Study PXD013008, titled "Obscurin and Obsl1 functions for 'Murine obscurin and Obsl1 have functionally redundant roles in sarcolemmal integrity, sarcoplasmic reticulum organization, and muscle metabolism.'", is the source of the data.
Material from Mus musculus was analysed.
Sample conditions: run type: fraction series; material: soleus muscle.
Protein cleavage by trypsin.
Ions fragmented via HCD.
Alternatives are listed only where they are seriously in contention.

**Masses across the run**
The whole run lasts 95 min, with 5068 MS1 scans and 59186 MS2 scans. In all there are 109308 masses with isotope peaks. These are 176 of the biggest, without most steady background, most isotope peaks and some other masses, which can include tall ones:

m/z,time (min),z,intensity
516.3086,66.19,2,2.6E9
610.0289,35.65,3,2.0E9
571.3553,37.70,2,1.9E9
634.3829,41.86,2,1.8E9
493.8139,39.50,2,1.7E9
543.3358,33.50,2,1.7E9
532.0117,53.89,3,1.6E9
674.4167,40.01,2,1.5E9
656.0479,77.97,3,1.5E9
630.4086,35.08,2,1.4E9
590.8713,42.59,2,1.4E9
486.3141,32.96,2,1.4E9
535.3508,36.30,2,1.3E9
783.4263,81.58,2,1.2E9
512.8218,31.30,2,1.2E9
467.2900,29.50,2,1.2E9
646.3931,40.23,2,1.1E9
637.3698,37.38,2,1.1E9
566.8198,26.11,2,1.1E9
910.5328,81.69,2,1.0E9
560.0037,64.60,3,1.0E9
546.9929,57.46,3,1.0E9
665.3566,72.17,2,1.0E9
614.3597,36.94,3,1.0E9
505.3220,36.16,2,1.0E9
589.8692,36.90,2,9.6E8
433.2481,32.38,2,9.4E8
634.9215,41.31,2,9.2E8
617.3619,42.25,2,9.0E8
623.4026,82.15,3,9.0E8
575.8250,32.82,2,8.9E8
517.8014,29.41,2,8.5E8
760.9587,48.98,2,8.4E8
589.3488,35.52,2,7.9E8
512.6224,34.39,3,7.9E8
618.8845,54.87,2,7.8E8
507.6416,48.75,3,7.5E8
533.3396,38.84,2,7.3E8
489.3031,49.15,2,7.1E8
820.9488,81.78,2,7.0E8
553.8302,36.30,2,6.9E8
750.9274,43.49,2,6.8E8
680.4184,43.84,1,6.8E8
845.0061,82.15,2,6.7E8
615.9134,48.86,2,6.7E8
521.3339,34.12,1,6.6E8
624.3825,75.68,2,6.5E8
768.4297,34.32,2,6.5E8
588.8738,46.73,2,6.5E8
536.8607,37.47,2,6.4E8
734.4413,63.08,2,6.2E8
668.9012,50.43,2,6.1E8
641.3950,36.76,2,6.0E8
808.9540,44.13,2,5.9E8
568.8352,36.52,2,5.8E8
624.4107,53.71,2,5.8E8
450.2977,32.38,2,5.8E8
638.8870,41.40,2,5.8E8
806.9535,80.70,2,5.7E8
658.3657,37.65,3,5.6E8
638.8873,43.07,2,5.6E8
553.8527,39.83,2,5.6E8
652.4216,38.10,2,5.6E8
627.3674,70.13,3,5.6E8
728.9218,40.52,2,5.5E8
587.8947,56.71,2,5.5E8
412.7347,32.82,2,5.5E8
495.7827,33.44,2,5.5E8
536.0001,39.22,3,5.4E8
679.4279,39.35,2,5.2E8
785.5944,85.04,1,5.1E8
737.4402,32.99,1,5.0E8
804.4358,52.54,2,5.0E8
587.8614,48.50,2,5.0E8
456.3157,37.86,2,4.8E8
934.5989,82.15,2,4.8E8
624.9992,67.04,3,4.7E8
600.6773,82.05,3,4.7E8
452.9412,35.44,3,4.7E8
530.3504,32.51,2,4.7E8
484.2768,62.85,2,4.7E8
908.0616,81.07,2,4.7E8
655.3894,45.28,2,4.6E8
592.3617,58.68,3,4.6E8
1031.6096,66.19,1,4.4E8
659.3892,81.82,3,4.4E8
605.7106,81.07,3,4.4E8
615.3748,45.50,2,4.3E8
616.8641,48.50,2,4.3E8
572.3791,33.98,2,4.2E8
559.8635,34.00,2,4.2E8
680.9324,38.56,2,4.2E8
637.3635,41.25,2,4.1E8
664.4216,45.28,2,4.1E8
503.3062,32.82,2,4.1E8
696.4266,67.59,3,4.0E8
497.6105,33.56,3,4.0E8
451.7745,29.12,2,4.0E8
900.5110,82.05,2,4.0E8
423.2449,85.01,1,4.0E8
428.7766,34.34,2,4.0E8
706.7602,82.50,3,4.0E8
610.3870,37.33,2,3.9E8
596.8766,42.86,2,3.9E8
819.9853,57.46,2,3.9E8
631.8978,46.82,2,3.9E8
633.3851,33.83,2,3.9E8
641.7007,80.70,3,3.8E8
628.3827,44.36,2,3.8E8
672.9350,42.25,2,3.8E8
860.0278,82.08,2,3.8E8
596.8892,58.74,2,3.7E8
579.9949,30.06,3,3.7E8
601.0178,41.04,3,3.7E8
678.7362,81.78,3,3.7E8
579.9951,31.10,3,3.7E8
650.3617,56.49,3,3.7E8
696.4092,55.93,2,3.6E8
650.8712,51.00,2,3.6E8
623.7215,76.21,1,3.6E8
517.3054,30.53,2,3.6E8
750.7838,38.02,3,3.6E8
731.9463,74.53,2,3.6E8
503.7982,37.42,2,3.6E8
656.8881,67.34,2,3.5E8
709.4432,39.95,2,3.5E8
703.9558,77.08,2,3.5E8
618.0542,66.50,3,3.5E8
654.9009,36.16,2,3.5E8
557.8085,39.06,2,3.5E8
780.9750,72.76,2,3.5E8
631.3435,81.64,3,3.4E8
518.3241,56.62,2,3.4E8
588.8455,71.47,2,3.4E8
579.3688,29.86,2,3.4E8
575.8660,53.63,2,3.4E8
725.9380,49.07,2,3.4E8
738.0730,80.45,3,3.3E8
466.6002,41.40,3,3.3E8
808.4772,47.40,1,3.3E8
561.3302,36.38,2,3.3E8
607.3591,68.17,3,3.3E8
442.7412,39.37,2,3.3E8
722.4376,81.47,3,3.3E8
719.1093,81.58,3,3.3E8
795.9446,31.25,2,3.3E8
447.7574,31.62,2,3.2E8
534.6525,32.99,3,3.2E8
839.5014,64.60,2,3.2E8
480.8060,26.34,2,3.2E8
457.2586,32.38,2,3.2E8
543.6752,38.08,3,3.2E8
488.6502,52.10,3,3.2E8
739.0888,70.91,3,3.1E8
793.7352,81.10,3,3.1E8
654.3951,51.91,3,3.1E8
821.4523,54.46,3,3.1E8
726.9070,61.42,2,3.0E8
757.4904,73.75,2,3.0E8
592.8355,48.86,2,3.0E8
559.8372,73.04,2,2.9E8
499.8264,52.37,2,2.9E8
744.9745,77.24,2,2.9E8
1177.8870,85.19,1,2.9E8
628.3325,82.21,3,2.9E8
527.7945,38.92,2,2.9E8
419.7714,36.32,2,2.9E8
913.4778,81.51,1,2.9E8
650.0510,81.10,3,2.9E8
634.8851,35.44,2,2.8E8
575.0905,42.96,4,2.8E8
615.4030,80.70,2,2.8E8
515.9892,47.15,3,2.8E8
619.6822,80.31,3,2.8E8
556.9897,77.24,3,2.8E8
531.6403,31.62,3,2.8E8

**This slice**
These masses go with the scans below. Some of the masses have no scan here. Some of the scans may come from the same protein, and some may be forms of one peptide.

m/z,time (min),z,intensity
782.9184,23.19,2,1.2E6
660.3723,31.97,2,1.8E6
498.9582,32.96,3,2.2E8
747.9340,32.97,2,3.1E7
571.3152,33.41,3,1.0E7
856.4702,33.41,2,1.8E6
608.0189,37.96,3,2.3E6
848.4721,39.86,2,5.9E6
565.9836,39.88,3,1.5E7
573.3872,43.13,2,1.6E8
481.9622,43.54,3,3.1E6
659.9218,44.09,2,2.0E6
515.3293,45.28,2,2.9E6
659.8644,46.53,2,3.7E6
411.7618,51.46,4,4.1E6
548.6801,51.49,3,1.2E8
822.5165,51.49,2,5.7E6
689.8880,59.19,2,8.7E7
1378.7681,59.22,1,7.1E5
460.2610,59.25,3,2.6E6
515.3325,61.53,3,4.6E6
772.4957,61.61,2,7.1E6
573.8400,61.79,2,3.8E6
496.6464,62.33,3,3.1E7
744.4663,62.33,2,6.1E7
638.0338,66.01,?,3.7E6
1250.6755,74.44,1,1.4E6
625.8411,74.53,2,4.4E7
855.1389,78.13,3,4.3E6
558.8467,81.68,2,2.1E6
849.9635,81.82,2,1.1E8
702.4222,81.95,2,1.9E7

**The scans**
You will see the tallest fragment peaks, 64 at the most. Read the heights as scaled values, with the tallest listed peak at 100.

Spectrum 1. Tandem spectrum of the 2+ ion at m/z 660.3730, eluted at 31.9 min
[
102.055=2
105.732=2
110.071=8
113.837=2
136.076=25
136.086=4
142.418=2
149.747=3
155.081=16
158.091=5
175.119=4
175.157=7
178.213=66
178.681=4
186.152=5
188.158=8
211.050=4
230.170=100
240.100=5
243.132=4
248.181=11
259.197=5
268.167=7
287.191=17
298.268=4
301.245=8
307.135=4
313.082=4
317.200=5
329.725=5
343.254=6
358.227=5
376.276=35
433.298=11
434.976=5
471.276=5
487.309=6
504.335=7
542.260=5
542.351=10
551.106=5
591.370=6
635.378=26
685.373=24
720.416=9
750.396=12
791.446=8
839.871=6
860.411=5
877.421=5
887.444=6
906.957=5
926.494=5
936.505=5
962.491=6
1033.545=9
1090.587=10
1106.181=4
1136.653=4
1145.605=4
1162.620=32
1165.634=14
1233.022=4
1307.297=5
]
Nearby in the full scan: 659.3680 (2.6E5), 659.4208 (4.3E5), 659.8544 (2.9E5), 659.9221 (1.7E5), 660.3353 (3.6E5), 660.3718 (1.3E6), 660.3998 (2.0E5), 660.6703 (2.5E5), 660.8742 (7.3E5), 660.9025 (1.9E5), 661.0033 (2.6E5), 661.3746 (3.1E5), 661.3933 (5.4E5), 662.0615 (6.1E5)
Interpreted peaks: 376.276 (y1+) | 433.298 (y2+) | 635.378 (y3+) | 750.396 (y4+) | 936.505 (y6+) | 1033.545 (y7+) | 287.191 (b1+) | 471.276 (b3+) | 685.373 (b5+) | 887.444 (b6+) | 259.197 (a1+) | 230.170 (intact tag)
ID: [+229.1629]-GPSVDW[+15.9949]GK[+229.1629], probability 90%
Source protein: UTP--glucose-1-phosphate uridylyltransferase (Ugp2, Q91ZJ5)

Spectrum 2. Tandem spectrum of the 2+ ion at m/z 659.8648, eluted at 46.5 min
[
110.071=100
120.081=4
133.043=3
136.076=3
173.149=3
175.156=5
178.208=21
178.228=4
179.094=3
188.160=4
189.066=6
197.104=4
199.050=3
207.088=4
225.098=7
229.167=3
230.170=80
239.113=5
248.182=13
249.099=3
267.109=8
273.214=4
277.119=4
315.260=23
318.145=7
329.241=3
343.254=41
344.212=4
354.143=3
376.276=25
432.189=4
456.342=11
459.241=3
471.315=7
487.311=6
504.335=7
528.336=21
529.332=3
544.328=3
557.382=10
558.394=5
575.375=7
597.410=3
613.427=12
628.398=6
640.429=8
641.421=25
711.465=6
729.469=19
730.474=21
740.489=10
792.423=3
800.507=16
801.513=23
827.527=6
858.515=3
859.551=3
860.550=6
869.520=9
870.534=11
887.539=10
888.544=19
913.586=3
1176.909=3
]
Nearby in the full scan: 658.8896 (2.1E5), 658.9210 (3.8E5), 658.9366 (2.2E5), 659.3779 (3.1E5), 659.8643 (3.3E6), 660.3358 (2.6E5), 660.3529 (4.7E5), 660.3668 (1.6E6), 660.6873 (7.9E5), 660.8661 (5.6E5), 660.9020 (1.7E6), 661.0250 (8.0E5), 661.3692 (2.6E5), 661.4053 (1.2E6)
Interpreted peaks: 432.189 (y3+) | 343.254 (b1+) | 456.342 (b2+) | 557.382 (b3+) | 729.469 (b5+) | 800.507 (b6+) | 887.539 (b7+) | 277.119 (y2-H2O+) | 640.429 (b4-H2O+) | 711.465 (b5-H2O+) | 315.260 (a1+) | 354.143 (internal SHE) | 110.071 (immonium H) | 120.081 (immonium F) | 230.170 (intact tag)
ID: [+229.1629]-ILTTAASHEF, probability 99%
Source protein: UTP--glucose-1-phosphate uridylyltransferase (Ugp2, Q91ZJ5)

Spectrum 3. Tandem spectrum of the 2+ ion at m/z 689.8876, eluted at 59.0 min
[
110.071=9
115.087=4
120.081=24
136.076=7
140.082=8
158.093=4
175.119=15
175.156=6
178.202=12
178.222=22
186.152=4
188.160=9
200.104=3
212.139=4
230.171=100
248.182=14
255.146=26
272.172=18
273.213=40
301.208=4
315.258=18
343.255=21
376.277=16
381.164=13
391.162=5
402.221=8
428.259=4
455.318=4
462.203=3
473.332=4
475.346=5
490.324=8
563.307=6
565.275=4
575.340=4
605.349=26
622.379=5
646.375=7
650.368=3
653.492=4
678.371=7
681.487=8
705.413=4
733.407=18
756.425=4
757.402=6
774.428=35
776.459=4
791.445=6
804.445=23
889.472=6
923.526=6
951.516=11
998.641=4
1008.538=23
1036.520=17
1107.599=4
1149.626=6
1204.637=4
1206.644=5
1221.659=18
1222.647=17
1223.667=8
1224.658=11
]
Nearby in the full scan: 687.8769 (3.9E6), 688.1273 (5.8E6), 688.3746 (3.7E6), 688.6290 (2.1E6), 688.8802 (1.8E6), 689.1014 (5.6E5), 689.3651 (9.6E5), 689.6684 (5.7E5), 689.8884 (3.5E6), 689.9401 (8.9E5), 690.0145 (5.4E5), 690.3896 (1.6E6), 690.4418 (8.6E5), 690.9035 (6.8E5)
Interpreted peaks: 175.119 (y1+) | 272.172 (y2+) | 428.259 (y4+) | 646.375 (y6+) | 774.428 (y7+) | 1036.520 (y9+) | 343.255 (b1+) | 490.324 (b2+) | 605.349 (b3+) | 733.407 (b4+) | 804.445 (b5+) | 951.516 (b6+) | 1008.538 (b7+) | 1107.599 (b8+) | 158.093 (y1-NH3+) | 255.146 (y2-NH3+) | 757.402 (y7-NH3+) | 315.258 (a1+) | 705.413 (a4+) | 200.104 (internal QA) | 391.162 (internal FDQ) | 120.081 (immonium F) | 230.171 (intact tag)
ID: [+229.1629]-LFDQAFGVPR, probability 99%
Source protein: Heat shock protein beta-1 (Hspb1, P14602)

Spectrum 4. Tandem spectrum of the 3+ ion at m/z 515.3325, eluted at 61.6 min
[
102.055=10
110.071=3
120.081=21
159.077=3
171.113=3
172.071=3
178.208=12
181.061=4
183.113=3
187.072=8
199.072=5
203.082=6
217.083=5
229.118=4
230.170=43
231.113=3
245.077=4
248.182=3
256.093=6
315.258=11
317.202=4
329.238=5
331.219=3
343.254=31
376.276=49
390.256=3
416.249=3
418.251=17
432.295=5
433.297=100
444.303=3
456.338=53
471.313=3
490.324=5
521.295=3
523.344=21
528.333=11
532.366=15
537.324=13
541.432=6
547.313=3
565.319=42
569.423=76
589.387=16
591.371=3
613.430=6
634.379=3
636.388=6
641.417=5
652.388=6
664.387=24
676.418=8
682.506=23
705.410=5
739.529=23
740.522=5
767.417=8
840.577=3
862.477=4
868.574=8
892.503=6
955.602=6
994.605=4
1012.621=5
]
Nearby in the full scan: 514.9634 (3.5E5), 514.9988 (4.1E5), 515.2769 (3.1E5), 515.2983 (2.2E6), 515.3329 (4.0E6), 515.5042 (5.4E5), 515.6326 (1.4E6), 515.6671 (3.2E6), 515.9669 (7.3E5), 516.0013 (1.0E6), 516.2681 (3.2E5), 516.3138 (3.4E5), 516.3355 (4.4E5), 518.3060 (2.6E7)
Interpreted peaks: 376.276 (y1+) | 433.297 (y2+) | 532.366 (y3+) | 589.387 (y4+) | 676.418 (y5+) | 862.477 (y7+) | 343.254 (b1+) | 456.338 (b2+) | 569.423 (b3+) | 682.506 (b4+) | 739.529 (b5+) | 868.574 (b6+) | 955.602 (b7+) | 1012.621 (b8+) | 994.605 (b8-H2O+) | 315.258 (a1+) | 541.432 (a3+) | 840.577 (a6+) | 159.077 (internal GE-CO) | 171.113 (internal IG) | 187.072 (internal GE) | 199.072 (internal ES-H2O) | 217.083 (internal ES) | 102.055 (immonium E) | 230.170 (intact tag)
ID: [+229.1629]-ILIIGESGVGK[+229.1629], probability 99%
Source protein: Ras-related protein Rab-18 (Rab18, P35293)

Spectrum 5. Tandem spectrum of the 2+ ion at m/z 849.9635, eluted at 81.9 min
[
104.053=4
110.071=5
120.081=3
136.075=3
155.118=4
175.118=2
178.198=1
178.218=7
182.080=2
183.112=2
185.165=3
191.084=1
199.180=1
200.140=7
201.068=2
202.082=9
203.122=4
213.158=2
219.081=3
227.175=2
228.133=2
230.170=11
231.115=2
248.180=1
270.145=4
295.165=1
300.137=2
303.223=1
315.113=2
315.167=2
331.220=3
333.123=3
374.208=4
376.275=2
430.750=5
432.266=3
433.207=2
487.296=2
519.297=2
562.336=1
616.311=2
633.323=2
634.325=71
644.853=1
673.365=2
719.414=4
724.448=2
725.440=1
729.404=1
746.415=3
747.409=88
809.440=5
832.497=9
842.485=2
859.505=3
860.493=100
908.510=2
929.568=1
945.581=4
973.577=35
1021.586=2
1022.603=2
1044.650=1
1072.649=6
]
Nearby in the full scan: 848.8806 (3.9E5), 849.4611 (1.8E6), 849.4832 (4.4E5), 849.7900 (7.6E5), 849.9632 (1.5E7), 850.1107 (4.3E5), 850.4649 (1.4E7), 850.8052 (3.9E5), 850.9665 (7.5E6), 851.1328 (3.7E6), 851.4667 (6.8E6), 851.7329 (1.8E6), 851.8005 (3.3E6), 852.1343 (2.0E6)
Interpreted peaks: 182.080 (y1+) | 295.165 (y2+) | 331.220 (b1+) | 432.266 (b2+) | 519.297 (b3+) | 634.325 (b4+) | 747.409 (b5+) | 860.493 (b6+) | 973.577 (b7+) | 1072.649 (b8+) | 616.311 (b4-H2O+) | 729.404 (b5-H2O+) | 842.485 (b6-H2O+) | 303.223 (a1+) | 719.414 (a5+) | 832.497 (a6+) | 945.581 (a7+) | 1044.650 (a8+) | 185.165 (internal LV-CO) | 191.084 (internal MS-CO) | 199.180 (internal LL-CO) | 200.140 (internal NL-CO) | 201.068 (internal MS-H2O) | 202.082 (internal SN) | 203.122 (internal VM-CO) | 213.158 (internal LV) | 219.081 (internal MS) | 227.175 (internal LL) | 228.133 (internal NL) | 231.115 (internal VM) | 315.113 (internal MSN-H2O) | 315.167 (internal SNL) | 333.123 (internal MSN) | 104.053 (immonium M) | 136.075 (immonium Y) | 230.170 (intact tag)
ID: [+229.1629]-TTSDLLLVMSNLY, probability 99%
Source protein: UTP--glucose-1-phosphate uridylyltransferase (Ugp2, Q91ZJ5)

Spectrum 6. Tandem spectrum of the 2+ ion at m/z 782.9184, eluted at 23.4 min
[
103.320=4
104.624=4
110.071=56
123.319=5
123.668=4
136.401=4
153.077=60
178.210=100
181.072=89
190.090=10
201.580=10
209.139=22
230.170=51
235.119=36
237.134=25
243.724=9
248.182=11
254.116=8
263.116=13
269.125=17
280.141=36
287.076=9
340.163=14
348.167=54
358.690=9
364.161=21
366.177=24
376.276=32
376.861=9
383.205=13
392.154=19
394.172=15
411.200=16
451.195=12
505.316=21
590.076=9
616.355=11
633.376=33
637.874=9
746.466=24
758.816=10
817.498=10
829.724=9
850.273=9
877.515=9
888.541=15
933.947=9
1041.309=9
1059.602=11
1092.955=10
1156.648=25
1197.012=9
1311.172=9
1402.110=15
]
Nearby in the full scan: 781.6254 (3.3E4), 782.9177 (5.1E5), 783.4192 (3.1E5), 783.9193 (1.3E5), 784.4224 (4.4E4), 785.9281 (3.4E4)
Interpreted peaks: none
ID: unknown

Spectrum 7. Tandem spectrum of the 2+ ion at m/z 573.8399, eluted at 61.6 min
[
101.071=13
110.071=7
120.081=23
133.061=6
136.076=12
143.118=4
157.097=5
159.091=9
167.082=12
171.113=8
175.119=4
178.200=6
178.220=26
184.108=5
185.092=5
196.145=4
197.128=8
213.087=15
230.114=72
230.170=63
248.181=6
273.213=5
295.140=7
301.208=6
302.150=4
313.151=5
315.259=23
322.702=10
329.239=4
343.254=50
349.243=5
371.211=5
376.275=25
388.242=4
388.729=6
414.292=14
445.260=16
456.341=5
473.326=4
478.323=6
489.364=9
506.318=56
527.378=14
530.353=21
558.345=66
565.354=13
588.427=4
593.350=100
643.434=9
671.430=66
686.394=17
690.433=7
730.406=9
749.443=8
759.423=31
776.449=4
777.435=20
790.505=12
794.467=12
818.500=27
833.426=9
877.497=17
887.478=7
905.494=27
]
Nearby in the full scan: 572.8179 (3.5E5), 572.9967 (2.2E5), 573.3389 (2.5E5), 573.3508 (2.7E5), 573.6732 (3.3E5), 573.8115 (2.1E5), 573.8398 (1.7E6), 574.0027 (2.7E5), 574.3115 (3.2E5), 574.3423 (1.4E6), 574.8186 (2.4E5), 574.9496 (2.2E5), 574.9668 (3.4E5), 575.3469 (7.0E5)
Interpreted peaks: 133.061 (y1+) | 230.114 (y2+) | 301.208 (b1+) | 388.242 (b2+) | 445.260 (b3+) | 558.345 (b4+) | 671.430 (b5+) | 818.500 (b6+) | 213.087 (y2-NH3+) | 273.213 (a1+) | 530.353 (a4+) | 643.434 (a5+) | 790.505 (a6+) | 120.081 (immonium F) | 230.170 (intact tag)
ID: [+229.1629]-ASGLLFVPN, probability 99%
Source protein: Endonuclease G, mitochondrial (Endog, O08600)

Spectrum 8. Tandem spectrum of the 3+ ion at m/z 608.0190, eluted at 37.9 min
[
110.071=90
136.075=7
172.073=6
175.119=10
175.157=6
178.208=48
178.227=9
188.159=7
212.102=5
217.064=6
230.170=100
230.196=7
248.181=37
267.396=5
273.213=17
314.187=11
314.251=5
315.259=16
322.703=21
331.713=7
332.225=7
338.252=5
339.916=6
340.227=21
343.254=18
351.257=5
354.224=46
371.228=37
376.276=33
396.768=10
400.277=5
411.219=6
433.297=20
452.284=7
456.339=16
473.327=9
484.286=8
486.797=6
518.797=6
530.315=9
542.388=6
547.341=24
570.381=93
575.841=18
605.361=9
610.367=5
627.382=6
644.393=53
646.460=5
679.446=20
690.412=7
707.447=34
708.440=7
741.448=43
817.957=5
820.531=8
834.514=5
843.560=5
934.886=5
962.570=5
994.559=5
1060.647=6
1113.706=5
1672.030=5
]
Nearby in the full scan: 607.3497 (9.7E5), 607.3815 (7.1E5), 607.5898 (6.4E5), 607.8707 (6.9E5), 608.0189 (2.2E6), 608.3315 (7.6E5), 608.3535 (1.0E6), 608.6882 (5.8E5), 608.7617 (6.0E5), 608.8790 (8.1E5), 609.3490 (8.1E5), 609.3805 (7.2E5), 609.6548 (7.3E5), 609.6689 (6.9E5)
Interpreted peaks: 376.276 (y1+) | 433.297 (y2+) | 547.341 (y3+) | 644.393 (y4+) | 322.703 (y4++) | 741.448 (y5+) | 371.228 (y5++) | 343.254 (b1+) | 456.339 (b2+) | 570.381 (b3+) | 707.447 (b4+) | 354.224 (b4++) | 820.531 (b5+) | 484.286 (b6++) | 530.315 (y3-NH3+) | 314.187 (y4-NH3++) | 690.412 (b4-NH3+) | 315.259 (a1+) | 542.388 (a3+) | 679.446 (a4+) | 172.073 (internal NG) | 212.102 (internal NP) | 110.071 (immonium H) | 230.170 (intact tag)
ID: [+229.1629]-ILNHLM[+15.9949]NPPNGK[+229.1629], probability 99%
Source protein: UTP--glucose-1-phosphate uridylyltransferase (Ugp2, Q91ZJ5)

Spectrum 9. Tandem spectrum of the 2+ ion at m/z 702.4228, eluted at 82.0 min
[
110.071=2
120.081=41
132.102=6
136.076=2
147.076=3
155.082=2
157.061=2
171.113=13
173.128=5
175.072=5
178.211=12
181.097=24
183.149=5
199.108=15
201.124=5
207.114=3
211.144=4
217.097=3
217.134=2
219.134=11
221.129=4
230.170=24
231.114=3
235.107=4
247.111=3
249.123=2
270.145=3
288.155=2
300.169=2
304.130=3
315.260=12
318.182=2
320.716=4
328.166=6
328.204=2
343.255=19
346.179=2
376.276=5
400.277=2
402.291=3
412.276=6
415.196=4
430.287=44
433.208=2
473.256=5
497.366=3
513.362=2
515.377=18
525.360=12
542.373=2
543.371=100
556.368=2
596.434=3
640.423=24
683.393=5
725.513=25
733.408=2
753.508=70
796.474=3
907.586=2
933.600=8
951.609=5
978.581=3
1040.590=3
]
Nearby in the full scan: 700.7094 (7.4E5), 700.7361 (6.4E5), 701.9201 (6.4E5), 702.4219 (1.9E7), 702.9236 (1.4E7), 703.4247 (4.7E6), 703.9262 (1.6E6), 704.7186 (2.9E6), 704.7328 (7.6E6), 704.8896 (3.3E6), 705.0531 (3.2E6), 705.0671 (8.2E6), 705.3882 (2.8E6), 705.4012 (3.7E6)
Interpreted peaks: 132.102 (y1+) | 219.134 (y2+) | 343.255 (b1+) | 430.287 (b2+) | 543.371 (b3+) | 640.423 (b4+) | 753.508 (b5+) | 951.609 (b7+) | 201.124 (y2-H2O+) | 288.155 (y3-H2O+) | 412.276 (b2-H2O+) | 525.360 (b3-H2O+) | 933.600 (b7-H2O+) | 315.260 (a1+) | 402.291 (a2+) | 515.377 (a3+) | 725.513 (a5+) | 147.076 (internal SS-CO) | 157.061 (internal SS-H2O) | 171.113 (internal PT-CO) | 175.072 (internal SS) | 181.097 (internal PT-H2O) | 183.149 (internal LP-CO) | 199.108 (internal PT) | 207.114 (internal FS-CO) | 211.144 (internal LP) | 217.097 (internal FS-H2O) | 221.129 (internal TF-CO) | 231.114 (internal TF-H2O) | 235.107 (internal FS) | 249.123 (internal TF) | 328.166 (internal PTF-H2O) | 346.179 (internal PTF) | 433.208 (internal PTFS) | 120.081 (immonium F) | 230.170 (intact tag)
ID: [+229.1629]-ISLPLPTFSSL, probability 99%
Source protein: Vimentin (Vim, P20152)

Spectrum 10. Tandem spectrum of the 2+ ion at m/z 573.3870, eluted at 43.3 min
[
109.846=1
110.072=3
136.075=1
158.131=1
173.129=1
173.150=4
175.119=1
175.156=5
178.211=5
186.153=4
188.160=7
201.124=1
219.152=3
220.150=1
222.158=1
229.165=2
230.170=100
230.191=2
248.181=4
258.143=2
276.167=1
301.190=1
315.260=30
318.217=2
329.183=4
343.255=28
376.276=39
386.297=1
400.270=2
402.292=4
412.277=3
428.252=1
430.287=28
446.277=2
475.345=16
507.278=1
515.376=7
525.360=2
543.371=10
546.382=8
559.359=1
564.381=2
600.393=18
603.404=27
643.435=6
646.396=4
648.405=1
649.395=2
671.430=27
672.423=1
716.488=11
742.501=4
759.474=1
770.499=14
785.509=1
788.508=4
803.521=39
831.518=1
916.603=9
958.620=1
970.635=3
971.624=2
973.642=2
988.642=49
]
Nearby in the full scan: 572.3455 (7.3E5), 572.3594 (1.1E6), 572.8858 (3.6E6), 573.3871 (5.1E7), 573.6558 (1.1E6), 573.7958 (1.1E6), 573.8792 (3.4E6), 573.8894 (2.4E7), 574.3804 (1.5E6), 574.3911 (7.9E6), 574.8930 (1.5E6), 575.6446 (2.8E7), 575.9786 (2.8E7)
Interpreted peaks: 376.276 (y1+) | 475.345 (y2+) | 546.382 (y3+) | 603.404 (y4+) | 716.488 (y5+) | 803.521 (y6+) | 343.255 (b1+) | 430.287 (b2+) | 543.371 (b3+) | 600.393 (b4+) | 671.430 (b5+) | 770.499 (b6+) | 785.509 (y6-H2O+) | 412.277 (b2-H2O+) | 525.360 (b3-H2O+) | 315.260 (a1+) | 402.292 (a2+) | 515.376 (a3+) | 643.435 (a5+) | 742.501 (a6+) | 564.381 (parent-H2O++) | 173.129 (internal SL-CO) | 201.124 (internal SL) | 258.143 (internal SLG) | 329.183 (internal SLGA) | 230.170 (intact tag)
ID: [+229.1629]-ISLGAVK[+229.1629], probability 99%
Source protein: UTP--glucose-1-phosphate uridylyltransferase (Ugp2, Q91ZJ5)

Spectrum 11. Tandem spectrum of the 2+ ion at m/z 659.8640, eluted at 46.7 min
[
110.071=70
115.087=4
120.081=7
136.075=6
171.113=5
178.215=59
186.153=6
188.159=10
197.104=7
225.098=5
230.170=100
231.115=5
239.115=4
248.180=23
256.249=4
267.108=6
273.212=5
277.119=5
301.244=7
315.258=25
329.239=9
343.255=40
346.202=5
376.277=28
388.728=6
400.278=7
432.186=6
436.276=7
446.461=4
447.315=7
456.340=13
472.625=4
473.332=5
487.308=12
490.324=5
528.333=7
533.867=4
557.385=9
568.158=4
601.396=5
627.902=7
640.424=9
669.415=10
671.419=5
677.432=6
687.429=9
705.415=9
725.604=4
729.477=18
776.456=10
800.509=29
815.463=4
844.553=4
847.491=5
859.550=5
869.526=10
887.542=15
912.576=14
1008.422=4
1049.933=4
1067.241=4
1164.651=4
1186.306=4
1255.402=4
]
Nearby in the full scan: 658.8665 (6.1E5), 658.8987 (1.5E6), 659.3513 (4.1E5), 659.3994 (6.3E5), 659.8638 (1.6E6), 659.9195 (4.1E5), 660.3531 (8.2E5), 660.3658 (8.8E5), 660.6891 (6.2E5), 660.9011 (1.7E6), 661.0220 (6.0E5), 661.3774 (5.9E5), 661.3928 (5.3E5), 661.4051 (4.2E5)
Same precursor as scan 2 and at about the same time. Shared peaks include that scan's b1+, b2+, b3+, b5+, b6+, b7+ and y3+.
Interpreted peaks: 432.186 (y3+) | 343.255 (b1+) | 456.340 (b2+) | 557.385 (b3+) | 729.477 (b5+) | 800.509 (b6+) | 887.542 (b7+) | 277.119 (y2-H2O+) | 640.424 (b4-H2O+) | 869.526 (b7-H2O+) | 315.258 (a1+) | 859.550 (a7+) | 110.071 (immonium H) | 120.081 (immonium F) | 230.170 (intact tag)
ID: [+229.1629]-ILTTAASHEF, probability 99%
Source protein: UTP--glucose-1-phosphate uridylyltransferase (Ugp2, Q91ZJ5)

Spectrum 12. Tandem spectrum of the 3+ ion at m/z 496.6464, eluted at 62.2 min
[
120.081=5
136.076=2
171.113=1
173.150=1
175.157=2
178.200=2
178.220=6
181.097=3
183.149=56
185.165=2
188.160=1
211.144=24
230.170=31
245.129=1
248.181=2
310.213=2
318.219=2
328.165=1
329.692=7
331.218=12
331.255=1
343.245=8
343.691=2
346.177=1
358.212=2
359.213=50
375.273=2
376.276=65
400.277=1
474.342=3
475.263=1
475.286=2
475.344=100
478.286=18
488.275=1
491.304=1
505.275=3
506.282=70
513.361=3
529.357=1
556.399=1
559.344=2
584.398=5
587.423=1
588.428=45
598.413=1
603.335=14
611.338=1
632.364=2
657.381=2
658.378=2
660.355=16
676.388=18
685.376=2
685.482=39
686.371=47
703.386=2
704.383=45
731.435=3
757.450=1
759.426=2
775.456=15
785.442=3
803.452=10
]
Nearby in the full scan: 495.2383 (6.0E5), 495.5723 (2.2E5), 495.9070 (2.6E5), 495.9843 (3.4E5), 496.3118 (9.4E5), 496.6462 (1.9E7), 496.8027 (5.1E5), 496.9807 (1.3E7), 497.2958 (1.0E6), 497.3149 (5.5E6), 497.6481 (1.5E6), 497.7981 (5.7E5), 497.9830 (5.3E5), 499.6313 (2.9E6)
Interpreted peaks: 376.276 (y1+) | 475.344 (y2+) | 588.428 (y3+) | 685.482 (y4+) | 343.245 (y4++) | 359.213 (b1+) | 506.282 (b2+) | 603.335 (b3+) | 704.383 (b4+) | 803.452 (b5+) | 488.275 (b2-H2O+) | 686.371 (b4-H2O+) | 785.442 (b5-H2O+) | 331.218 (a1+) | 478.286 (a2+) | 676.388 (a4+) | 775.456 (a5+) | 183.149 (internal PL-CO) | 211.144 (internal PL) | 245.129 (internal FP) | 310.213 (internal VPL) | 328.165 (internal FPT-H2O) | 346.177 (internal FPT) | 120.081 (immonium F) | 230.170 (intact tag)
ID: [+229.1629]-EFPTVPLVK[+229.1629], probability 99%
Source protein: UTP--glucose-1-phosphate uridylyltransferase (Ugp2, Q91ZJ5)

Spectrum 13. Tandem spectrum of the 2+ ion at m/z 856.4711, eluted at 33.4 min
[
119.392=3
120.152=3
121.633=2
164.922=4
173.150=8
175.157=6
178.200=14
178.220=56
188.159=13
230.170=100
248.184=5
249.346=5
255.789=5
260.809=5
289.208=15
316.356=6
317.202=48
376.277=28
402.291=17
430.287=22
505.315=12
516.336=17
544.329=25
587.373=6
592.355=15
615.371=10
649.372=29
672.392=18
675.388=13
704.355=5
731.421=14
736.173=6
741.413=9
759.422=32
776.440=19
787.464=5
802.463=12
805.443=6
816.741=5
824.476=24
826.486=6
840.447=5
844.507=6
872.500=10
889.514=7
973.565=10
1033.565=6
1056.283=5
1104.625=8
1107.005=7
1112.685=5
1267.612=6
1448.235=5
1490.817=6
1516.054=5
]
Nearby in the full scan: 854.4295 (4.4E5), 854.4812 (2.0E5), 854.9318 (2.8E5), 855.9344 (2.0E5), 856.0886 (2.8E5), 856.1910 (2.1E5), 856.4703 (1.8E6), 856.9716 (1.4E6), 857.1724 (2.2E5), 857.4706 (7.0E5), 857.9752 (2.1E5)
Interpreted peaks: 376.277 (y1+) | 505.315 (y2+) | 592.355 (y3+) | 840.447 (y5+) | 317.202 (b1+) | 430.287 (b2+) | 544.329 (b3+) | 615.371 (b4+) | 672.392 (b5+) | 759.422 (b6+) | 872.500 (b7+) | 973.565 (b8+) | 675.388 (y4-CH4SO+) | 776.440 (y5-CH4SO+) | 741.413 (b6-H2O+) | 289.208 (a1+) | 402.291 (a2+) | 516.336 (a3+) | 587.373 (a4+) | 844.507 (a7+) | 824.476 (parent-CH4SO++) | 230.170 (intact tag)
ID: [+229.1629]-SLNAGSLTM[+15.9949]SEK[+229.1629], probability 99%
Source protein: UTP--glucose-1-phosphate uridylyltransferase (Ugp2, Q91ZJ5)

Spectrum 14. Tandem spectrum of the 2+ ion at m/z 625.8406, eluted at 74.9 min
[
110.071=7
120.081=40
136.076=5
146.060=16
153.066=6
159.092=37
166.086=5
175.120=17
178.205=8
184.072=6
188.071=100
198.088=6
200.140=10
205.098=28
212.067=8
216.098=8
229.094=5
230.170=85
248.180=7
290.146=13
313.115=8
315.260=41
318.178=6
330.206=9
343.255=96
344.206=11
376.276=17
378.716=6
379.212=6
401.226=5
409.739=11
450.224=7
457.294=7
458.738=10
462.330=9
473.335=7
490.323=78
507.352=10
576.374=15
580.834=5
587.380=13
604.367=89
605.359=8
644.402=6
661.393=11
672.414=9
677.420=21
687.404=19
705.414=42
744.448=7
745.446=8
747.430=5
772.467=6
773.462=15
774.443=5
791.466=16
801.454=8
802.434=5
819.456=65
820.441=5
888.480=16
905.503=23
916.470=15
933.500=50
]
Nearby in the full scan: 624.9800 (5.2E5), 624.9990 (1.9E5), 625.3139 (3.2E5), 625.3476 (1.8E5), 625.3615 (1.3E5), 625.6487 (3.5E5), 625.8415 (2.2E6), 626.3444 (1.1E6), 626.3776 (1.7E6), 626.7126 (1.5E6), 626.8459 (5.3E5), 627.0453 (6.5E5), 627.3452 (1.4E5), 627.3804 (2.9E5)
Interpreted peaks: 205.098 (y1+) | 318.178 (y2+) | 343.255 (b1+) | 490.323 (b2+) | 604.367 (b3+) | 705.414 (b4+) | 819.456 (b5+) | 933.500 (b6+) | 687.404 (b4-H2O+) | 801.454 (b5-H2O+) | 802.434 (b5-NH3+) | 916.470 (b6-NH3+) | 315.260 (a1+) | 462.330 (a2+) | 576.374 (a3+) | 677.420 (a4+) | 791.466 (a5+) | 905.503 (a6+) | 198.088 (internal NT-H2O) | 216.098 (internal NT) | 229.094 (internal NN) | 120.081 (immonium F) | 159.092 (immonium W) | 230.170 (intact tag)
ID: [+229.1629]-IFNTNNLW, probability 99%
Source protein: UTP--glucose-1-phosphate uridylyltransferase (Ugp2, Q91ZJ5)

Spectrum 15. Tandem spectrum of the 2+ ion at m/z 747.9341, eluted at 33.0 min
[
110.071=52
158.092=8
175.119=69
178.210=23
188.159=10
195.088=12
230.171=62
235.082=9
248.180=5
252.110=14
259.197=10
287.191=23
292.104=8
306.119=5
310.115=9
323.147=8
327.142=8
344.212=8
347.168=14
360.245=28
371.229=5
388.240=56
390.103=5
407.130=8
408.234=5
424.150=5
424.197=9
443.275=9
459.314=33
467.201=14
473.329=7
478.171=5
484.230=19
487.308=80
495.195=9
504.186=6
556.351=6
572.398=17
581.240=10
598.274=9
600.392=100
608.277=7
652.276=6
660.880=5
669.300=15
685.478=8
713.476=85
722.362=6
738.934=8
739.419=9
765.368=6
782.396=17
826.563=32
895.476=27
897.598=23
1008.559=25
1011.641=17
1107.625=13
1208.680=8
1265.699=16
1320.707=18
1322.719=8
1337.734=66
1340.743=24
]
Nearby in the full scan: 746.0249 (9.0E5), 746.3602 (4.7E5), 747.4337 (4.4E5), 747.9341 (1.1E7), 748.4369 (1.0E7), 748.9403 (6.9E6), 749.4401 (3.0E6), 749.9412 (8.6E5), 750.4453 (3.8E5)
Interpreted peaks: 175.119 (y1+) | 347.168 (y3+) | 484.230 (y4+) | 598.274 (y5+) | 782.396 (y7+) | 895.476 (y8+) | 1008.559 (y9+) | 1107.625 (y10+) | 1208.680 (y11+) | 287.191 (b1+) | 388.240 (b2+) | 487.308 (b3+) | 600.392 (b4+) | 713.476 (b5+) | 826.563 (b6+) | 897.598 (b7+) | 1011.641 (b8+) | 660.880 (b11++) | 158.092 (y1-NH3+) | 467.201 (y4-NH3+) | 581.240 (y5-NH3+) | 652.276 (y6-NH3+) | 765.368 (y7-NH3+) | 259.197 (a1+) | 360.245 (a2+) | 459.314 (a3+) | 572.398 (a4+) | 685.478 (a5+) | 738.934 (parent-H2O++) | 739.419 (parent-NH3++) | 195.088 (internal HG) | 252.110 (internal NH) | 310.115 (internal HGD) | 323.147 (internal ANH) | 110.071 (immonium H) | 230.171 (intact tag)
ID: [+229.1629]-GTVIIIANHGDR, probability 99%
Source protein: UTP--glucose-1-phosphate uridylyltransferase (Ugp2, Q91ZJ5)

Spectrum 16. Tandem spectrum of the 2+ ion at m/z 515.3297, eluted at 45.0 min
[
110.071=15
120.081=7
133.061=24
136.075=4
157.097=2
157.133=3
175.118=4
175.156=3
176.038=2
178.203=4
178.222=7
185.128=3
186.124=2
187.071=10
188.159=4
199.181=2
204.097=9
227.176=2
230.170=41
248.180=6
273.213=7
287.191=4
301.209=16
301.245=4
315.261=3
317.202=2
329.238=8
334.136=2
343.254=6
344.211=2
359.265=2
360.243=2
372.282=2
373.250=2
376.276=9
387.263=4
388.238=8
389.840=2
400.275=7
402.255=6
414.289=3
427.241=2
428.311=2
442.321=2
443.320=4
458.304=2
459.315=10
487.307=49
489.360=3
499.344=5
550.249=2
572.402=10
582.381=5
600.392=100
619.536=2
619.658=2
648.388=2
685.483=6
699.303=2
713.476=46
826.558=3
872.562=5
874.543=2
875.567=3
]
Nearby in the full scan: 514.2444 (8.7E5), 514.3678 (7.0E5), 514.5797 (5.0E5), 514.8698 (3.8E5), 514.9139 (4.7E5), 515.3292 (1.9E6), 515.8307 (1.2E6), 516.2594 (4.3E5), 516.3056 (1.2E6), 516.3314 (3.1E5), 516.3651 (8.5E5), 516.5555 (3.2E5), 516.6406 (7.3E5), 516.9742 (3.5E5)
Relative to scan 15, the neutral mass is about 465.21 Da lighter. The peaks in common include scan 15's b1+, b2+, b3+, b4+, b5+ and b6+. Moved by the same mass: scan 15's y5+ to 133.061 (y1+ here).
Interpreted peaks: 133.061 (y1+) | 204.097 (y2+) | 287.191 (b1+) | 388.238 (b2+) | 487.307 (b3+) | 600.392 (b4+) | 713.476 (b5+) | 826.558 (b6+) | 187.071 (y2-NH3+) | 582.381 (b4-H2O+) | 360.243 (a2+) | 459.315 (a3+) | 685.483 (a5+) | 157.133 (internal IA-CO) | 185.128 (internal IA) | 199.181 (internal II-CO) | 227.176 (internal II) | 230.170 (intact tag)
ID: [+229.1629]-GTVIIIAN, probability 99%
Source protein: UTP--glucose-1-phosphate uridylyltransferase (Ugp2, Q91ZJ5)

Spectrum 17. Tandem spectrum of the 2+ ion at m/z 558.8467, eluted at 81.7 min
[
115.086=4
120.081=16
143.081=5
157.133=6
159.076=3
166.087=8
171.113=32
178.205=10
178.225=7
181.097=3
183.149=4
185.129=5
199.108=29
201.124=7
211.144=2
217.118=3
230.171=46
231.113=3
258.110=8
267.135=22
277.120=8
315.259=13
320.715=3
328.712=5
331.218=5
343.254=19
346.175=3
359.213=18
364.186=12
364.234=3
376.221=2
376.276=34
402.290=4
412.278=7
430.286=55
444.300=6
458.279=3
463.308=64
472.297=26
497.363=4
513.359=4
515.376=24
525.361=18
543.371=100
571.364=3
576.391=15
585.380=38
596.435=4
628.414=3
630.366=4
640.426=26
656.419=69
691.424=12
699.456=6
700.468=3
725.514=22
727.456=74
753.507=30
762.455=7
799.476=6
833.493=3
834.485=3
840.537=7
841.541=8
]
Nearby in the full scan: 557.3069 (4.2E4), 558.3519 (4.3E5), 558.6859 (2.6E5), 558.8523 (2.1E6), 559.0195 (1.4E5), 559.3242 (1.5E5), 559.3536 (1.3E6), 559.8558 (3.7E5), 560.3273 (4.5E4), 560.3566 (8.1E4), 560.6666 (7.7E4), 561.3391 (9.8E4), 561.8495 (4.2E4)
Relative to scan 9, this peptide measures about 287.15 Da lighter. Shared peaks include scan 9's b1+, b2+, b3+, b4+ and b5+.
Interpreted peaks: 166.087 (y1+) | 267.135 (y2+) | 364.186 (y3+) | 343.254 (b1+) | 430.286 (b2+) | 543.371 (b3+) | 640.426 (b4+) | 753.507 (b5+) | 346.175 (y3-H2O+) | 412.278 (b2-H2O+) | 525.361 (b3-H2O+) | 315.259 (a1+) | 402.290 (a2+) | 515.376 (a3+) | 725.514 (a5+) | 120.081 (immonium F) | 230.171 (intact tag)
ID: [+229.1629]-ISLPLPTF, probability 99%
Source protein: Vimentin (Vim, P20152)

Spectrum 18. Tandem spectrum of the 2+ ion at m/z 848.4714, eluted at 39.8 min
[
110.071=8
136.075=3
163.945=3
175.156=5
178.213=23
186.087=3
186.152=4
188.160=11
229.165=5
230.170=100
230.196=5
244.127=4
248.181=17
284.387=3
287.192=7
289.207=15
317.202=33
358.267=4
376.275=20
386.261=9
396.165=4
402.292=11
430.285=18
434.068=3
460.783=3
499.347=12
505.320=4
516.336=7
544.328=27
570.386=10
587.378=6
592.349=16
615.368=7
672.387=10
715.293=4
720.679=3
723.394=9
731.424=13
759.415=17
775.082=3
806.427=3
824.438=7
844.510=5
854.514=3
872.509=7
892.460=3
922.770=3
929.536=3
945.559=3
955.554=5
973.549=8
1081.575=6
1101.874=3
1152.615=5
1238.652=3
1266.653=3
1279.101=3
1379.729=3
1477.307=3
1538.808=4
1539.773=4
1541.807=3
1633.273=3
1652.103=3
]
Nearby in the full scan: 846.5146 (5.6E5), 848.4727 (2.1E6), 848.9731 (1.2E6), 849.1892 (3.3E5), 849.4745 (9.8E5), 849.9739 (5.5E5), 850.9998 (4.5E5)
Relative to scan 13, this peptide measures about 16.00 Da lighter. Recurring here: that scan's b4+, b5+, b6+, b7+, b8+, y1+, y2+ and y3+. Shifted by that mass: scan 13's y5+ to 824.438.
Interpreted peaks: 376.275 (y1+) | 505.320 (y2+) | 592.349 (y3+) | 723.394 (y4+) | 824.438 (y5+) | 1081.575 (y8+) | 1152.615 (y9+) | 1266.653 (y10+) | 1379.729 (y11+) | 317.202 (b1+) | 430.285 (b2+) | 544.328 (b3+) | 615.368 (b4+) | 672.387 (b5+) | 759.415 (b6+) | 872.509 (b7+) | 973.549 (b8+) | 358.267 (y1-H2O+) | 806.427 (y5-H2O+) | 289.207 (a1+) | 402.292 (a2+) | 516.336 (a3+) | 731.424 (a6+) | 844.510 (a7+) | 945.559 (a8+) | 186.087 (internal NA) | 230.170 (intact tag)
ID: [+229.1629]-SLNAGSLTMSEK[+229.1629], probability 99%
Source protein: UTP--glucose-1-phosphate uridylyltransferase (Ugp2, Q91ZJ5)

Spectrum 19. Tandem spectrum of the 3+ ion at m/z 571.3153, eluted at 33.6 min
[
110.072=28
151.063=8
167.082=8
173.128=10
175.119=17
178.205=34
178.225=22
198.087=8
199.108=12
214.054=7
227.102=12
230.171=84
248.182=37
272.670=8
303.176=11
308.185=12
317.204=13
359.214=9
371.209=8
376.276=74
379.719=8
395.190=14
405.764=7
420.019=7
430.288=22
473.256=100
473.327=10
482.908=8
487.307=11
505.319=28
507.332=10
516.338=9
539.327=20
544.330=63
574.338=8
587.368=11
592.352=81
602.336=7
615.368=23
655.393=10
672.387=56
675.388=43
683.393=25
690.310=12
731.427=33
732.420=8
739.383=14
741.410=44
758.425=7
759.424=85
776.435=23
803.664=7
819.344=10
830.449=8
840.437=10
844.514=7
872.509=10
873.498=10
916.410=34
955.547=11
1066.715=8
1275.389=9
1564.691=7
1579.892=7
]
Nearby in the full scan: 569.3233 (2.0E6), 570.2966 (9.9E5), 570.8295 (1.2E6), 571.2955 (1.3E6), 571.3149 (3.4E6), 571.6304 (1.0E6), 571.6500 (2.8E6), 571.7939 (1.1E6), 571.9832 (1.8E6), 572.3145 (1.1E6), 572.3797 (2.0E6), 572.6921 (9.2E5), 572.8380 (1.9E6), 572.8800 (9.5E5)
The same neutral mass as scan 13, at another charge and at about the same time. Shared peaks include that scan's b4+, b5+, b6+, b7+, y1+, y2+, y3+ and y5+.
Interpreted peaks: 376.276 (y1+) | 505.319 (y2+) | 592.352 (y3+) | 739.383 (y4+) | 840.437 (y5+) | 317.204 (b1+) | 430.288 (b2+) | 544.330 (b3+) | 615.368 (b4+) | 672.387 (b5+) | 759.424 (b6+) | 872.509 (b7+) | 487.307 (y2-H2O+) | 574.338 (y3-H2O+) | 675.388 (y4-CH4SO+) | 776.435 (y5-CH4SO+) | 741.410 (b6-H2O+) | 955.547 (b8-H2O+) | 516.338 (a3+) | 731.427 (a6+) | 844.514 (a7+) | 230.171 (intact tag)
ID: [+229.1629]-SLNAGSLTM[+15.9949]SEK[+229.1629], probability 99%
Source protein: UTP--glucose-1-phosphate uridylyltransferase (Ugp2, Q91ZJ5)

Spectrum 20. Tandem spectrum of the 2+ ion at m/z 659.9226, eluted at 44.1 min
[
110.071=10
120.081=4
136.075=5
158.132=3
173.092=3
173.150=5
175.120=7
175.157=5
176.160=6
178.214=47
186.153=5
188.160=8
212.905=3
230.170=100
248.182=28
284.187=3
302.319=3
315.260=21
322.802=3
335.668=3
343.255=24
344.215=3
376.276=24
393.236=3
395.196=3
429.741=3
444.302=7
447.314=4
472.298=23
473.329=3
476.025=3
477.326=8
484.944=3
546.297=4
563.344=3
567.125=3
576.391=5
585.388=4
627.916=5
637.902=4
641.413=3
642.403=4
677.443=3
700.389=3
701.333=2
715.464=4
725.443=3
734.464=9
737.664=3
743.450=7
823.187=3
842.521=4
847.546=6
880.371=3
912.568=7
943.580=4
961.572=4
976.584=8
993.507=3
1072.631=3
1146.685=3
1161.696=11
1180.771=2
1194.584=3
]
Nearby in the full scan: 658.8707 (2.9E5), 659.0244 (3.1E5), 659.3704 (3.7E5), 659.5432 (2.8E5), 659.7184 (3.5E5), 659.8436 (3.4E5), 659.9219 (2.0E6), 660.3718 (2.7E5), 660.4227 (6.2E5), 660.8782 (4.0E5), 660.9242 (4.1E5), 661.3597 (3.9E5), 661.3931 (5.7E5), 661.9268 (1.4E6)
Interpreted peaks: 376.276 (y1+) | 477.326 (y2+) | 576.391 (y3+) | 677.443 (y4+) | 734.464 (y5+) | 847.546 (y6+) | 976.584 (y7+) | 343.255 (b1+) | 472.298 (b2+) | 585.388 (b3+) | 642.403 (b4+) | 743.450 (b5+) | 842.521 (b6+) | 943.580 (b7+) | 725.443 (b5-H2O+) | 315.260 (a1+) | 444.302 (a2+) | 230.170 (intact tag)
ID: [+229.1629]-LELGTVTK[+229.1629], probability 99%
Source protein: Arpin (Arpin, Q9D0A3)

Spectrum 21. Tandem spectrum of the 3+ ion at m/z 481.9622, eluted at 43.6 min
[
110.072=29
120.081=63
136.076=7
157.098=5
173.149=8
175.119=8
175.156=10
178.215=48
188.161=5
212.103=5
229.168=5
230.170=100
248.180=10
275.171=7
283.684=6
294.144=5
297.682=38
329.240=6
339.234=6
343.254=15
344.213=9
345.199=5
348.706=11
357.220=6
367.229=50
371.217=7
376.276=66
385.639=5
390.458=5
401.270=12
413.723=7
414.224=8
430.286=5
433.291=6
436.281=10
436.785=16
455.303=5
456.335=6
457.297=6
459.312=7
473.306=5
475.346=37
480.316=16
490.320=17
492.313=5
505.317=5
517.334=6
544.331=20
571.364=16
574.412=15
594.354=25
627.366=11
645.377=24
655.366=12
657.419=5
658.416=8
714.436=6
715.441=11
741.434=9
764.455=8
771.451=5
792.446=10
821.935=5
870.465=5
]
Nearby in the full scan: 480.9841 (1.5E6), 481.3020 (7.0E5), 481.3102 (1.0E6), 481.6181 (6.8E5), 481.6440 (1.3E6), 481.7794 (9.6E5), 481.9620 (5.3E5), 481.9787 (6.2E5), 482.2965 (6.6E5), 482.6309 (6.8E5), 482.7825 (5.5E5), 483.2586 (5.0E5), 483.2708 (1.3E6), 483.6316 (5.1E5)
Interpreted peaks: 376.276 (y1+) | 475.346 (y2+) | 574.412 (y3+) | 367.229 (b1+) | 480.316 (b2+) | 594.354 (b3+) | 297.682 (b3++) | 741.434 (b4+) | 371.217 (b4++) | 870.465 (b5+) | 339.234 (a1+) | 110.072 (immonium H) | 120.081 (immonium F) | 230.170 (intact tag)
ID: [+229.1629]-HINFEVVK[+229.1629], probability 99%
Source protein: Protein pelota homolog (Pelo, Q80X73)

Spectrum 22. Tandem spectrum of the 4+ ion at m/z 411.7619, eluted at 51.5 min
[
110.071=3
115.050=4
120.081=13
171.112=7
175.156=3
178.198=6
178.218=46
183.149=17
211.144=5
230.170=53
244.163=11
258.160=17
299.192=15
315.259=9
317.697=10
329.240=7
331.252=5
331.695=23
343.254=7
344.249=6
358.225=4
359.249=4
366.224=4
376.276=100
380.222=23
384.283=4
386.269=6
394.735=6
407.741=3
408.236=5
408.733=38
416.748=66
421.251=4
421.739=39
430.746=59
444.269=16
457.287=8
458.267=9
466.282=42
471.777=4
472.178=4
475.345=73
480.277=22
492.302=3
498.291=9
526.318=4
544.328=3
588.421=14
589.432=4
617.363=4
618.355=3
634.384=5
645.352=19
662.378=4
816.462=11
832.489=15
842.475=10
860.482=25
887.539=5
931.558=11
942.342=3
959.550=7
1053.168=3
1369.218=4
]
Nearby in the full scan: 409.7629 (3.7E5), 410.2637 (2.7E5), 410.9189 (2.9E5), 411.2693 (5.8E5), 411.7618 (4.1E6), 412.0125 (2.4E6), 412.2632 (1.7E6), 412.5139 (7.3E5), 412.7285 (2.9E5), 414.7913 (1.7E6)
Relative to scan 12, this peptide measures about 156.10 Da heavier. The peaks in common include scan 12's y1+, y2+ and y3+. Moved by the same mass: that scan's b2+ to 662.378 (b3+ here), b4+ to 860.482 (b5+ here), b5+ to 959.550 (b6+ here).
Interpreted peaks: 376.276 (y1+) | 475.345 (y2+) | 588.421 (y3+) | 386.269 (b1+) | 258.160 (b2++) | 662.378 (b3+) | 331.695 (b3++) | 380.222 (b4++) | 860.482 (b5+) | 430.746 (b5++) | 959.550 (b6+) | 480.277 (b6++) | 359.249 (y1-NH3+) | 498.291 (b2-NH3+) | 645.352 (b3-NH3+) | 842.475 (b5-H2O+) | 421.739 (b5-H2O++) | 634.384 (a3+) | 832.489 (a5+) | 931.558 (a6+) | 183.149 (internal PL-CO) | 211.144 (internal PL) | 120.081 (immonium F) | 230.170 (intact tag)
ID: [+229.1629]-REFPTVPLVK[+229.1629], probability 99%
Source protein: UTP--glucose-1-phosphate uridylyltransferase (Ugp2, Q91ZJ5)

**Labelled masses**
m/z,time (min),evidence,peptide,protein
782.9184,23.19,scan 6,unknown,-
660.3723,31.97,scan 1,[+229.1629]-GPSVDW[+15.9949]GK[+229.1629],Ugp2
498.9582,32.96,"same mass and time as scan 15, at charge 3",[+229.1629]-GTVIIIANHGDR,Ugp2
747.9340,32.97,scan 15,[+229.1629]-GTVIIIANHGDR,Ugp2
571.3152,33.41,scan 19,[+229.1629]-SLNAGSLTM[+15.9949]SEK[+229.1629],Ugp2
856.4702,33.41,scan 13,[+229.1629]-SLNAGSLTM[+15.9949]SEK[+229.1629],Ugp2
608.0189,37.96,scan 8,[+229.1629]-ILNHLM[+15.9949]NPPNGK[+229.1629],Ugp2
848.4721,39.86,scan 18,[+229.1629]-SLNAGSLTMSEK[+229.1629],Ugp2
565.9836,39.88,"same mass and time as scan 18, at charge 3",[+229.1629]-SLNAGSLTMSEK[+229.1629],Ugp2
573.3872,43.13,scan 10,[+229.1629]-ISLGAVK[+229.1629],Ugp2
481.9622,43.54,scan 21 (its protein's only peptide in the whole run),[+229.1629]-HINFEVVK[+229.1629],Pelo (rests on one peptide)
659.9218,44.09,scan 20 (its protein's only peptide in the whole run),[+229.1629]-LELGTVTK[+229.1629],Arpin (rests on one peptide)
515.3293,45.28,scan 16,[+229.1629]-GTVIIIAN,Ugp2
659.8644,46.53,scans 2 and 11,[+229.1629]-ILTTAASHEF,Ugp2
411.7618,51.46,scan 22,[+229.1629]-REFPTVPLVK[+229.1629],Ugp2
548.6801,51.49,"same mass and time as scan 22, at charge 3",[+229.1629]-REFPTVPLVK[+229.1629],Ugp2
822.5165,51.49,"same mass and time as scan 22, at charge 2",[+229.1629]-REFPTVPLVK[+229.1629],Ugp2
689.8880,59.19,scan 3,[+229.1629]-LFDQAFGVPR,Hspb1
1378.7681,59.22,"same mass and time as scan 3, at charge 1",[+229.1629]-LFDQAFGVPR,Hspb1
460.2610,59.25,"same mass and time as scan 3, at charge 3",[+229.1629]-LFDQAFGVPR,Hspb1
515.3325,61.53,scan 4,[+229.1629]-ILIIGESGVGK[+229.1629],Rab18
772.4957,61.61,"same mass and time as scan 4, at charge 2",[+229.1629]-ILIIGESGVGK[+229.1629],Rab18
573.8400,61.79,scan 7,[+229.1629]-ASGLLFVPN,Endog
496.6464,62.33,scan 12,[+229.1629]-EFPTVPLVK[+229.1629],Ugp2
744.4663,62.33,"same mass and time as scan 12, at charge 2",[+229.1629]-EFPTVPLVK[+229.1629],Ugp2
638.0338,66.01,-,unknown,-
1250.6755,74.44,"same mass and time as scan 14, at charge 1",[+229.1629]-IFNTNNLW,Ugp2
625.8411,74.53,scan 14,[+229.1629]-IFNTNNLW,Ugp2
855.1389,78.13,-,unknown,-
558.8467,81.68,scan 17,[+229.1629]-ISLPLPTF,Vim
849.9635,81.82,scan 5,[+229.1629]-TTSDLLLVMSNLY,Ugp2
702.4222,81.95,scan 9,[+229.1629]-ISLPLPTFSSL,Vim

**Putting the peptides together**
- Scans 1, 2, 5, 8, 10, 11, 12, 13, 14, 15, 16, 18, 19 and 22: 11 peptides of UTP--glucose-1-phosphate uridylyltransferase (Ugp2, Q91ZJ5). These scans cover residues 39-48, 70-77, 263-274, 326-340, 397-431 and 474-485 of its 508 residues.
- Scans 9 and 17: 2 peptides of Vimentin (Vim, P20152). These scans cover residues 411-421 of its 466 residues.